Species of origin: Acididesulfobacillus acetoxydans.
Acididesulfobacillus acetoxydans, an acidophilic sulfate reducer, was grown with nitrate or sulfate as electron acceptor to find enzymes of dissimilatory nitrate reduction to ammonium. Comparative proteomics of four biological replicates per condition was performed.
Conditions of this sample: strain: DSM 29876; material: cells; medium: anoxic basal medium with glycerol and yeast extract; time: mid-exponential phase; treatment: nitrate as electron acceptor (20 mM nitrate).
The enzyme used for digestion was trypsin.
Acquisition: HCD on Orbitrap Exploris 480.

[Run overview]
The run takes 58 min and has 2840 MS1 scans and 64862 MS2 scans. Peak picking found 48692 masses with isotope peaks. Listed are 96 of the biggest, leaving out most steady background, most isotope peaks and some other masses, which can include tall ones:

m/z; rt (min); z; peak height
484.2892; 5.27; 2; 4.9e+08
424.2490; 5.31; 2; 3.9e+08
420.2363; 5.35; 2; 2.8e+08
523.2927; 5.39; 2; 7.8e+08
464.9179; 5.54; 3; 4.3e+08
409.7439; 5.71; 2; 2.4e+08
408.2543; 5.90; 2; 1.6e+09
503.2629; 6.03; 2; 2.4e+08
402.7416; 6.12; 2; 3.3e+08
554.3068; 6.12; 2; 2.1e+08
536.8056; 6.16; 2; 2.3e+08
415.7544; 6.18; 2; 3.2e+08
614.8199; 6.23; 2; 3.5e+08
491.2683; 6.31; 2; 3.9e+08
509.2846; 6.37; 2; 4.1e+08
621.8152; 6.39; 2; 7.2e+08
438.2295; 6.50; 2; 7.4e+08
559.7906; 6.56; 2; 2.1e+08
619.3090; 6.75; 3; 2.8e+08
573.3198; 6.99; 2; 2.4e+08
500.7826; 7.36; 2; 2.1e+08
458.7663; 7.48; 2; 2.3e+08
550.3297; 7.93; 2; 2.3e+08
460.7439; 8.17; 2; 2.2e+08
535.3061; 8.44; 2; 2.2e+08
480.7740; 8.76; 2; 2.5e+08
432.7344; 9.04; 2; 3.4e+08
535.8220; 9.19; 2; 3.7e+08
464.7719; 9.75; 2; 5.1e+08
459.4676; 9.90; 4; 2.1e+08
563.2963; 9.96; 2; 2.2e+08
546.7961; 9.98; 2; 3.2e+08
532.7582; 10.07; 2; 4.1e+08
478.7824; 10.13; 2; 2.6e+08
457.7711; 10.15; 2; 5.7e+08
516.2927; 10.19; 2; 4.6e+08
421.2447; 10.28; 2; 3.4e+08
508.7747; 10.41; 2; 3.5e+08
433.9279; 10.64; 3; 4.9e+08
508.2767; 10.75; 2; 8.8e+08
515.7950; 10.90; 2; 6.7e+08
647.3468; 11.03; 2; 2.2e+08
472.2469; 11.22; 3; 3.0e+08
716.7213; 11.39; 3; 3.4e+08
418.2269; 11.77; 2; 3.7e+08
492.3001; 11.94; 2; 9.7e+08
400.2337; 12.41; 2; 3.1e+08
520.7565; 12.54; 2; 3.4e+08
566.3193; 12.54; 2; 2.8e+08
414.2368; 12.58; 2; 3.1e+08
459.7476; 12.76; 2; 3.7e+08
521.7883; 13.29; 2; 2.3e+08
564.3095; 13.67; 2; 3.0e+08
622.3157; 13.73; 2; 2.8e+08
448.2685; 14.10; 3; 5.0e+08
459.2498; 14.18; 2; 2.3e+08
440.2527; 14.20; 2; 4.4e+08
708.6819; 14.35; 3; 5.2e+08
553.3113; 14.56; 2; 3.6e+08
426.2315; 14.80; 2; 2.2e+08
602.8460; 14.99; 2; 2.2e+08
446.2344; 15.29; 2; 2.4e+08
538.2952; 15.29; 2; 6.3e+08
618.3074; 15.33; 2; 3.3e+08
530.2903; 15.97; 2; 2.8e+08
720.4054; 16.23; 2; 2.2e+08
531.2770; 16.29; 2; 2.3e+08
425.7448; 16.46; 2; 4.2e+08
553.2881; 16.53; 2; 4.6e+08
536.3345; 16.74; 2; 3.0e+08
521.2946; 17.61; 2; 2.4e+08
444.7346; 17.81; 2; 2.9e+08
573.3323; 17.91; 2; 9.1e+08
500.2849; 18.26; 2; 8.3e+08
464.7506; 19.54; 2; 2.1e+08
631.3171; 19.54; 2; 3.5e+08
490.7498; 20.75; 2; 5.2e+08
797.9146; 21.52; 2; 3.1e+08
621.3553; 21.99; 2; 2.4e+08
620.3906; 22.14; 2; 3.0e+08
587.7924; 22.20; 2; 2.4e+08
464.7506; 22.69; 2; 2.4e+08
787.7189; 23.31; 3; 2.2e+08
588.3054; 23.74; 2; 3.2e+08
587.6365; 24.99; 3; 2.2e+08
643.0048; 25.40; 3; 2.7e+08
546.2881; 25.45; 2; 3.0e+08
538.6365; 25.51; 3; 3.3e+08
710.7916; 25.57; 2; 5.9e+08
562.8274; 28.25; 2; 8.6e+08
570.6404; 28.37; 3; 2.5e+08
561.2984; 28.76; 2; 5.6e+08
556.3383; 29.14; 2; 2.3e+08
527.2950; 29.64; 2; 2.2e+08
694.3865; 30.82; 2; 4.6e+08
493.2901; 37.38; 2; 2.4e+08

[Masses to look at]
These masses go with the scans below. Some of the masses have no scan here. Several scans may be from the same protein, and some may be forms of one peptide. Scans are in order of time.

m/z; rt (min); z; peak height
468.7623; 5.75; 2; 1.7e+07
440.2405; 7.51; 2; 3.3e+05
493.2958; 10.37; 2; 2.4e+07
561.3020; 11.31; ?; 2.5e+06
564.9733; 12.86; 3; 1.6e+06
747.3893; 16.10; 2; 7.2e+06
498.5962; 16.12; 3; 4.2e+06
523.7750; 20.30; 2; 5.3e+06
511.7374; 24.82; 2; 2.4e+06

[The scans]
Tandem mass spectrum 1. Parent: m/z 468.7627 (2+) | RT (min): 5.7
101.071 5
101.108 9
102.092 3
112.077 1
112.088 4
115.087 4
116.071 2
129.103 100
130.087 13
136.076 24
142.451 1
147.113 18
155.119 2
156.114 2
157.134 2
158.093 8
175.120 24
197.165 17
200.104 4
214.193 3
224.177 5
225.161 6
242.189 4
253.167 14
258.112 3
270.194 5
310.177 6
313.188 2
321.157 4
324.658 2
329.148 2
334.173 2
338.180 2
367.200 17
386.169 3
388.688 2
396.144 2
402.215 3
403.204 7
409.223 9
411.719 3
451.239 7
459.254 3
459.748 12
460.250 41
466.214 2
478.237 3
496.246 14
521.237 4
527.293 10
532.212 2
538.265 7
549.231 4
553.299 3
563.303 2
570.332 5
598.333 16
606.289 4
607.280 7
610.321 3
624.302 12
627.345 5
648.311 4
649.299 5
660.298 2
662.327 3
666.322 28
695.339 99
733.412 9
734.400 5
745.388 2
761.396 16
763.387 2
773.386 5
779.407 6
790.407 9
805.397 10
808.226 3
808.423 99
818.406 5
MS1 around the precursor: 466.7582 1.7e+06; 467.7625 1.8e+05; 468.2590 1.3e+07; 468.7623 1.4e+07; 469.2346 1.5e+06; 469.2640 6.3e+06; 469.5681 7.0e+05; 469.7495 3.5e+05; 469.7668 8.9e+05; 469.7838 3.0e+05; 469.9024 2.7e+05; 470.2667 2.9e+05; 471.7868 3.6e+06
Best candidate: KLAQEGYK
P(correct): 99%
Other candidates: none in contention
Protein: proline dehydrogenase (DEACI_1913, A0A8S0W7X8)
Peak identities:
* 129.103 = y(1)-H2O
* 808.423 = y(7)
* 695.339 = y(6)
* 460.250 = parent-NH3++
* 136.076 = immonium Y
* 147.113 = y(1)
* 367.200 = y(3)
* 496.246 = y(4)
* 130.087 = y(1)-NH3
* 624.302 = y(5)
* 790.407 = b(7)
* 101.108 = a(1)
* 607.280 = y(5)-NH3
* 310.177 = y(2)
* 225.161 = b(2)-NH3
* 101.071 = immonium Q
* 224.177 = b(2)-H2O
* 627.345 = b(6)
* 570.332 = b(5)
* 773.386 = b(7)-NH3
* 606.289 = y(5)-H2O
* 242.189 = b(2)
* 200.104 = internal-AQ
* 478.237 = y(4)-H2O
* 386.169 = internal-AQEG
* 258.112 = internal-QE
* 214.193 = a(2)
* 553.299 = b(5)-NH3
* 610.321 = b(6)-NH3
* 313.188 = internal-LAQ
* 329.148 = internal-AQE

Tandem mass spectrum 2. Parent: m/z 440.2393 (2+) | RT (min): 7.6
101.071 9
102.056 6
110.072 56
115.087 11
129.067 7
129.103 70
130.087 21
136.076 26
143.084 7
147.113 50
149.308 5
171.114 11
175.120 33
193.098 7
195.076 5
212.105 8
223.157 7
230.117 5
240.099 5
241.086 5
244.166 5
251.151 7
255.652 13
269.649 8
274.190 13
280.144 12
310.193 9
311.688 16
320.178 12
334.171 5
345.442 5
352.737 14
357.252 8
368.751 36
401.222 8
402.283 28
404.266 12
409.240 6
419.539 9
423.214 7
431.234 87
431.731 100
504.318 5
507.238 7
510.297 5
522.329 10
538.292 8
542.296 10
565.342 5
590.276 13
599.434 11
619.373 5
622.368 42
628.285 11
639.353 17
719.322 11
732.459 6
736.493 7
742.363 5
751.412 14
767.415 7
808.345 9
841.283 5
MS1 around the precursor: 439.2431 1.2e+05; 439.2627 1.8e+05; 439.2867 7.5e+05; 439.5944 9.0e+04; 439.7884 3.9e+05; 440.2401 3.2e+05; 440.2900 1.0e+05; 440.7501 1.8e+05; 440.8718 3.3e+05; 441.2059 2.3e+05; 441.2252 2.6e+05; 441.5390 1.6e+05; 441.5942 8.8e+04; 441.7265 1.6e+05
Best candidate: QEGYKVR
P(correct): 99%
Other candidates: none in contention
Protein: proline dehydrogenase (DEACI_1913, A0A8S0W7X8)
Peak identities:
* 431.731 = parent-NH3++
* 431.234 = parent-H2O++
* 622.368 = y(5)
* 175.120 = y(1)
* 402.283 = y(3)
* 136.076 = immonium Y
* 311.688 = y(5)++
* 751.412 = y(6)
* 274.190 = y(2)
* 101.071 = a(1)
* 102.056 = immonium E
* 565.342 = y(4)
* 241.086 = b(2)-NH3
* 230.117 = a(2)
* 240.099 = b(2)-H2O

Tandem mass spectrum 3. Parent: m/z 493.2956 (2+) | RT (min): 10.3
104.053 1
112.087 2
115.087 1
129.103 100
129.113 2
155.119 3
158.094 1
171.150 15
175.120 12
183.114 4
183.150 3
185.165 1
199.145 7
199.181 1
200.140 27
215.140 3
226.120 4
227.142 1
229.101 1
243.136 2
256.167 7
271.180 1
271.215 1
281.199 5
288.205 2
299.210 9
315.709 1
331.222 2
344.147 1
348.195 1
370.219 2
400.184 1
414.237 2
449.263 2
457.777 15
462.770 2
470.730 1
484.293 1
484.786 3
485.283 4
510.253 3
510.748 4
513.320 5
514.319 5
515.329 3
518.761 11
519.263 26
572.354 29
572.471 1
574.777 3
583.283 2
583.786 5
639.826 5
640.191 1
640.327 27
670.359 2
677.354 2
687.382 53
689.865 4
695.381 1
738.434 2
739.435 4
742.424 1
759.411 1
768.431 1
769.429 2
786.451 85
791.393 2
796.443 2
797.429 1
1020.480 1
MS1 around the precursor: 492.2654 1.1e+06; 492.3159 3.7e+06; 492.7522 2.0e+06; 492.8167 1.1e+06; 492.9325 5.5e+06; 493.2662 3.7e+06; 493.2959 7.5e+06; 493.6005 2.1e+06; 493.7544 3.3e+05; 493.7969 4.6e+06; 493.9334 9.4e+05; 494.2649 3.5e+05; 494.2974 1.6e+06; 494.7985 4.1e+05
Best candidate: AKVDGNLLR
P(correct): 99%
Other candidates: none in contention
Protein: proline dehydrogenase (DEACI_1913, A0A8S0W7X8)
Peak identities:
* 786.451 = y(7)
* 687.382 = y(6)
* 572.354 = y(5)
* 200.140 = b(2)
* 457.777 = y(8)++
* 175.120 = y(1)
* 299.210 = b(3)
* 281.199 = b(3)-H2O
* 183.114 = b(2)-NH3
* 515.329 = y(4)
* 484.786 = parent-NH3++
* 449.263 = y(8)-NH3++
* 414.237 = b(4)
* 769.429 = y(7)-NH3
* 288.205 = y(2)
* 129.113 = immonium R
* 670.359 = y(6)-NH3
* 112.087 = immonium R-NH3
* 484.293 = parent-H2O++
* 400.184 = internal-DGNL
* 271.215 = a(3)
* 158.094 = y(1)-NH3
* 271.180 = y(2)-NH3

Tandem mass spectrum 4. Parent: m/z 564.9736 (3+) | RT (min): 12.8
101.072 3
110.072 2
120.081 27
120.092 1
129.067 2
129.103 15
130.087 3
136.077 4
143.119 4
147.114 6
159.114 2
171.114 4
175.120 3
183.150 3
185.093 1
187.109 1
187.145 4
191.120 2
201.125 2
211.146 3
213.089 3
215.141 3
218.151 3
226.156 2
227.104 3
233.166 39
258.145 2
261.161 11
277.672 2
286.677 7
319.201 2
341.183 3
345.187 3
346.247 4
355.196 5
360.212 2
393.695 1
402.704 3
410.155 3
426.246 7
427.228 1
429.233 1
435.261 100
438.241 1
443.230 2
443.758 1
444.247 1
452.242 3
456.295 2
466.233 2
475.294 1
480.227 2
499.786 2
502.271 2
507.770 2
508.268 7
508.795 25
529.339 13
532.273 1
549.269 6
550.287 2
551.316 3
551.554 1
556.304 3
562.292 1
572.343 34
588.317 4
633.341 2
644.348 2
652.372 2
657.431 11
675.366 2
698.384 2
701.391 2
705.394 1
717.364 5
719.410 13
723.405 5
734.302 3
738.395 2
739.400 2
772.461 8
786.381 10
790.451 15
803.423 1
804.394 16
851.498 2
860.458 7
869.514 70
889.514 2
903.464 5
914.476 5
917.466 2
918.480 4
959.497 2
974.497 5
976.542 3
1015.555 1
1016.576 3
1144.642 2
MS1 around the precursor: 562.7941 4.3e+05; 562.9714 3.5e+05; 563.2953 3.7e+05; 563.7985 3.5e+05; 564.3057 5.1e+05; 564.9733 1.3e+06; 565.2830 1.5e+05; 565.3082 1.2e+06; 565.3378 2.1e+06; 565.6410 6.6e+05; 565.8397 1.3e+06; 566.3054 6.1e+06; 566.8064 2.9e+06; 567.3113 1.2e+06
Best candidate: GAYKEPASVAFPEKAK
P(correct): 99%
Other candidates: none in contention
Protein: proline dehydrogenase (DEACI_1913, A0A8S0W7X8)
Peak identities:
* 572.343 = y(5)
* 120.081 = immonium F
* 804.394 = b(8)
* 129.103 = y(1)-H2O
* 790.451 = y(7)
* 719.410 = y(6)
* 786.381 = b(8)-H2O
* 286.677 = y(5)++
* 147.114 = y(1)
* 549.269 = b(5)
* 903.464 = b(9)
* 974.497 = b(10)
* 717.364 = b(7)
* 136.077 = immonium Y
* 346.247 = y(3)
* 101.072 = a(2)
* 218.151 = y(2)
* 976.542 = y(9)
* 130.087 = y(1)-NH3
* 452.242 = b(9)++
* 402.704 = b(8)++
* 701.391 = y(13)++
* 889.514 = y(8)
* 360.212 = y(6)++
* 277.672 = y(5)-H2O++
* 1144.642 = y(11)
* 129.067 = b(2)
* 738.395 = b(14)++
* 443.230 = b(9)-H2O++
* 502.271 = internal-FPEK
* 258.145 = internal-ASV
* 201.125 = y(2)-NH3
* 393.695 = b(8)-H2O++
* 475.294 = y(4)

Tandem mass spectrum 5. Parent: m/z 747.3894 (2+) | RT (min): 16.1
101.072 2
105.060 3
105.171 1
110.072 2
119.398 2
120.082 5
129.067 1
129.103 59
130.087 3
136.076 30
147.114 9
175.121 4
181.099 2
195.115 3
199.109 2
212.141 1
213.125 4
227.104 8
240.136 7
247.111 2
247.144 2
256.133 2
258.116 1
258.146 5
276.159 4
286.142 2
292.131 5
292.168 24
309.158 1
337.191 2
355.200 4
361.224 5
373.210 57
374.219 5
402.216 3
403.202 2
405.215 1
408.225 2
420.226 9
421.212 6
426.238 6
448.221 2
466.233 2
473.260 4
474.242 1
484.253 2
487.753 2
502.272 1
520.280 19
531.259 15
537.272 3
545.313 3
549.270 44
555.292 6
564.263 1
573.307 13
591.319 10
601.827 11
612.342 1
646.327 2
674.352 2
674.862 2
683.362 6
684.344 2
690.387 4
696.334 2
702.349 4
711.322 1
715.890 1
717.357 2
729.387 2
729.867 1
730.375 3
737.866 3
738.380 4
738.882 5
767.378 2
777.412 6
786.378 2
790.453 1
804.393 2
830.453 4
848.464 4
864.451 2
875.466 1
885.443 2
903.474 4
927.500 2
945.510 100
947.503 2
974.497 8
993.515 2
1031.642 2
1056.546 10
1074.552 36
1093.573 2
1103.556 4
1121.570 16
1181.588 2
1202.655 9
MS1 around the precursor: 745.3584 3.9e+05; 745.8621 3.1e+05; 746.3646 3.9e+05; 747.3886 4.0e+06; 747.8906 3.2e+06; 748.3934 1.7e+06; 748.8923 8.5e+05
Relative to scan 4, this peptide measures about 199.13 Da lighter. Recurring here: scan 4's b(2), b(5), b(7), b(8), b(9), b(10) and y(1). Moved by the same mass: that scan's y(4) to 276.159 (y(2) here), y(5) to 373.210 (y(3) here), y(6) to 520.280 (y(4) here), y(7) to 591.319 (y(5) here), y(8) to 690.387 (y(6) here).
Best candidate: GAYKEPASVAFPEK
P(correct): 99%
Other candidates: none in contention
Protein: proline dehydrogenase (DEACI_1913, A0A8S0W7X8)
Peak identities:
* 945.510 = y(9)
* 129.103 = y(1)-H2O
* 373.210 = y(3)
* 549.270 = b(5)
* 1074.552 = y(10)
* 136.076 = immonium Y
* 292.168 = internal-YK
* 520.280 = y(4)
* 1121.570 = b(11)
* 531.259 = b(5)-H2O
* 573.307 = y(5)-H2O
* 601.827 = y(11)++
* 591.319 = y(5)
* 1056.546 = y(10)-H2O
* 1202.655 = y(11)
* 420.226 = b(4)
* 147.114 = y(1)
* 227.104 = internal-EP
* 974.497 = b(10)
* 777.412 = y(7)
* 426.238 = internal-KEPA
* 683.362 = y(12)++
* 421.212 = internal-YKE
* 258.146 = y(2)-H2O
* 738.882 = parent-NH3++
* 292.131 = b(3)
* 120.082 = immonium F
* 830.453 = y(8)-H2O
* 738.380 = parent-H2O++
* 355.200 = y(3)-H2O
* 903.474 = b(9)
* 1103.556 = b(11)-H2O
* 690.387 = y(6)
* 848.464 = y(8)
* 473.260 = y(9)++
* 276.159 = y(2)
* 402.216 = b(4)-H2O
* 130.087 = y(1)-NH3
* 804.393 = b(8)
* 199.109 = internal-EP-CO
* 403.202 = b(4)-NH3
* 717.357 = b(7)
* 101.072 = a(2)
* 646.327 = b(6)
* 256.133 = internal-PAS
* 674.352 = y(12)-H2O++
* 885.443 = b(9)-H2O
* 1093.573 = a(11)
* 927.500 = y(9)-H2O
* 487.753 = b(10)++
* 786.378 = b(8)-H2O
* 129.067 = b(2)
* 875.466 = a(9)
* 405.215 = internal-SVAF
* 502.272 = y(4)-H2O

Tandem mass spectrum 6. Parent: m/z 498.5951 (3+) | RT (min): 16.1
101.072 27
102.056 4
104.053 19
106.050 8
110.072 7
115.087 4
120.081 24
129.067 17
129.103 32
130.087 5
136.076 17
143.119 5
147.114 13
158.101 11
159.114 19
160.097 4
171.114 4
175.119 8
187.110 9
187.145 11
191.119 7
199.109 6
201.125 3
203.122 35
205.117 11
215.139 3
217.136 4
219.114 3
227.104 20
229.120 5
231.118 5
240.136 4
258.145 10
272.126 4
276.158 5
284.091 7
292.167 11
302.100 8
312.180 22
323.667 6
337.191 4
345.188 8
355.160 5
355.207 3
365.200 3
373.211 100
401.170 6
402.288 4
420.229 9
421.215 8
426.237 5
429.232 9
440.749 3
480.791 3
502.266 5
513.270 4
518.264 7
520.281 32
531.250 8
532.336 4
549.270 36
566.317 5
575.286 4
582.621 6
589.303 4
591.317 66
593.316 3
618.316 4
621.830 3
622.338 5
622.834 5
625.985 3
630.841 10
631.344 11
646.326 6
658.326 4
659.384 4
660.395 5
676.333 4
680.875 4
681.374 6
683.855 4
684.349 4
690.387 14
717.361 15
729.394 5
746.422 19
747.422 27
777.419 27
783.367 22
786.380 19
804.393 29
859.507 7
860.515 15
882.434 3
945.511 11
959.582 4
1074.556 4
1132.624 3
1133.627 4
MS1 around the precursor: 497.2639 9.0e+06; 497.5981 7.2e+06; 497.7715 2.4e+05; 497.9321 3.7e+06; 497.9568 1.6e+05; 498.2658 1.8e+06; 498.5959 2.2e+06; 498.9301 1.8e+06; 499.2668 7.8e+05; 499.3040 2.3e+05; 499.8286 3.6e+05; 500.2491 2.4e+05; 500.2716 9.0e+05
The same neutral mass as scan 5, at another charge and at about the same time. Recurring here: that scan's y(2), y(3), y(4), y(5), y(6), y(7), y(9) and y(10).
Best candidate: GAYKEPASVAFPEK
P(correct): 99%
Other candidates: none in contention
Protein: proline dehydrogenase (DEACI_1913, A0A8S0W7X8)
Peak identities:
* 373.211 = y(3)
* 591.317 = y(5)
* 549.270 = b(5)
* 520.281 = y(4)
* 129.103 = y(1)-H2O
* 804.393 = b(8)
* 777.419 = y(7)
* 101.072 = a(2)
* 120.081 = immonium F
* 227.104 = internal-EP
* 786.380 = b(8)-H2O
* 136.076 = immonium Y
* 129.067 = b(2)
* 717.361 = b(7)
* 690.387 = y(6)
* 147.114 = y(1)
* 945.511 = y(9)
* 292.167 = internal-YK
* 258.145 = y(2)-H2O
* 420.229 = b(4)
* 187.110 = y(3)++
* 518.264 = internal-YKEP
* 191.119 = internal-AF-CO
* 646.326 = b(6)
* 323.667 = b(6)++
* 199.109 = internal-EP-CO
* 502.266 = y(4)-H2O
* 130.087 = y(1)-NH3
* 276.158 = y(2)
* 143.119 = internal-VA-CO
* 426.237 = internal-KEPA
* 171.114 = internal-VA
* 102.056 = immonium E
* 1074.556 = y(10)
* 219.114 = internal-AF
* 593.316 = y(11)-NH3++
Further peaks fit a co-eluting peptide: MVEGDVISQEVRK (3+), giving b(2) 231.118, y(3) 402.288, y(5) 659.384, y(6) 746.422, y(7) 859.507

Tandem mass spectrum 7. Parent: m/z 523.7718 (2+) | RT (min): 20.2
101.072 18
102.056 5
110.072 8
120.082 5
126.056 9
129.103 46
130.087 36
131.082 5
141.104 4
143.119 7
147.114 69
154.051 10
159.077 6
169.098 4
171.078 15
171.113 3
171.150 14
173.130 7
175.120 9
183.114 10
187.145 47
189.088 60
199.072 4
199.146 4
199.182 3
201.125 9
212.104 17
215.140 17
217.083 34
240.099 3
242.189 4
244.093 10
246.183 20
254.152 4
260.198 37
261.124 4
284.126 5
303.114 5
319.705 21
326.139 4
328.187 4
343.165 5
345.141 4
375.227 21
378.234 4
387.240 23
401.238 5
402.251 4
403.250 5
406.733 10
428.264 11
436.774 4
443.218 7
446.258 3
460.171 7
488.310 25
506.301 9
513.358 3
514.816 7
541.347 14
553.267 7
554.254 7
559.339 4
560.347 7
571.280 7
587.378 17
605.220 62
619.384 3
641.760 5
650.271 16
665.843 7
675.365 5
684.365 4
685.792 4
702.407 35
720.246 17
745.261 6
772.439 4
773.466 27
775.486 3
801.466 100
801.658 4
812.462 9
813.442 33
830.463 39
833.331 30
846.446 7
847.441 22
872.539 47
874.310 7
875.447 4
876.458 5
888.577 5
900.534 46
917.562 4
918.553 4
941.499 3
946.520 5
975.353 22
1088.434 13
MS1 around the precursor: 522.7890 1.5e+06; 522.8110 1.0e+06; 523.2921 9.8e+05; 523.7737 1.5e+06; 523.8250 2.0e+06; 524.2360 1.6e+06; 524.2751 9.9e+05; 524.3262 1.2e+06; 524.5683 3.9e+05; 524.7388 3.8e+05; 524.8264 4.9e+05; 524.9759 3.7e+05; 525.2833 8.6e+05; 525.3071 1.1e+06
Best candidate: SEQDVLDLK
P(correct): 90%
Other candidates: none in contention
Protein: proline dehydrogenase (DEACI_1913, A0A8S0W7X8)
Peak identities:
* 147.114 = y(1)
* 189.088 = a(2)
* 129.103 = y(1)-H2O
* 830.463 = y(7)
* 260.198 = y(2)
* 130.087 = y(1)-NH3
* 702.407 = y(6)
* 217.083 = b(2)
* 813.442 = y(7)-NH3
* 488.310 = y(4)
* 375.227 = y(3)
* 101.072 = immonium Q
* 587.378 = y(5)
* 406.733 = y(7)-H2O++
* 812.462 = y(7)-H2O
* 443.218 = internal-DVLD
* 460.171 = b(4)
* 343.165 = internal-QDV
* 102.056 = immonium E
* 199.072 = b(2)-H2O
* 328.187 = internal-DVL
* 345.141 = b(3)
* 242.189 = y(2)-H2O
* 941.499 = y(8)-H2O
Further peaks fit a co-eluting peptide: GTLRLPYVK (2+), giving b(2) 159.077, y(2) 246.183, b(4) 428.264, y(4) 506.301, b(5) 541.347, y(5) 619.384, y(6) 775.486, b(7) 801.466, y(7) 888.577, b(8) 900.534

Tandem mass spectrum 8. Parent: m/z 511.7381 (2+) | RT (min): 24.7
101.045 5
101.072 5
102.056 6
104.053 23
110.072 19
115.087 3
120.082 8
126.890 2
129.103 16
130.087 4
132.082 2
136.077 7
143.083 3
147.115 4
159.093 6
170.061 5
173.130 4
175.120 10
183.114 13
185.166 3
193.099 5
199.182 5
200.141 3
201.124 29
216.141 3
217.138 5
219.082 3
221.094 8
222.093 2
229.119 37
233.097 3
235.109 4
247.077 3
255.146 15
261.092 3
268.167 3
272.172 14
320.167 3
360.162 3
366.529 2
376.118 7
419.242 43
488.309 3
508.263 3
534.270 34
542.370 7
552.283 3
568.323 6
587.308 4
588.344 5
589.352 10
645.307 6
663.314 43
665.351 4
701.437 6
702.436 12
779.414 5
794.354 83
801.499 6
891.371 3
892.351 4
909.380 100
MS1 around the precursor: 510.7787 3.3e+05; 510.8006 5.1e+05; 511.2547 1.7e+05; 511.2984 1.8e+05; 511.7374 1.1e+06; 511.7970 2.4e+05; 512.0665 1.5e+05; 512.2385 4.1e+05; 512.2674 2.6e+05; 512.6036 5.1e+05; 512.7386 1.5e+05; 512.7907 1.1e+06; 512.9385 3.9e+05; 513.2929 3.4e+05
Best candidate: IDMEDFPR
P(correct): 99%
Other candidates: none in contention
Protein: proline dehydrogenase (DEACI_1913, A0A8S0W7X8)
Peak identities:
* 909.380 = y(7)
* 794.354 = y(6)
* 663.314 = y(5)
* 419.242 = y(3)
* 229.119 = b(2)
* 534.270 = y(4)
* 201.124 = a(2)
* 104.053 = immonium M
* 255.146 = y(2)-NH3
* 272.172 = y(2)
* 175.120 = y(1)
* 120.082 = immonium F
* 376.118 = internal-DME
* 102.056 = immonium E
* 645.307 = y(5)-H2O
* 892.351 = y(7)-NH3
* 247.077 = internal-DM
* 219.082 = internal-DM-CO
* 360.162 = b(3)
* 233.097 = internal-ME-CO
* 891.371 = y(7)-H2O
* 261.092 = internal-ME

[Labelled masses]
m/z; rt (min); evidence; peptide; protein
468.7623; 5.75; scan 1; KLAQEGYK; proline dehydrogenase (A0A8S0W7X8)
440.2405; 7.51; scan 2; QEGYKVR; proline dehydrogenase (A0A8S0W7X8)
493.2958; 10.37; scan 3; AKVDGNLLR; proline dehydrogenase (A0A8S0W7X8)
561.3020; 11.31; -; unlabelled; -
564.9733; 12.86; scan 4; GAYKEPASVAFPEKAK; proline dehydrogenase (A0A8S0W7X8)
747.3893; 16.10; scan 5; GAYKEPASVAFPEK; proline dehydrogenase (A0A8S0W7X8)
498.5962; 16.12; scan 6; GAYKEPASVAFPEK; proline dehydrogenase (A0A8S0W7X8)
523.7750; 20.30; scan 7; SEQDVLDLK; proline dehydrogenase (A0A8S0W7X8)
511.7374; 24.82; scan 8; IDMEDFPR; proline dehydrogenase (A0A8S0W7X8)

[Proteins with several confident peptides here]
- Scans 1, 2, 3, 4, 5, 6, 7 and 8: 7 peptides of proline dehydrogenase (DEACI_1913, A0A8S0W7X8). These scans cover residues 130-137, 166-174, 182-204 and 258-267 of its 301 residues.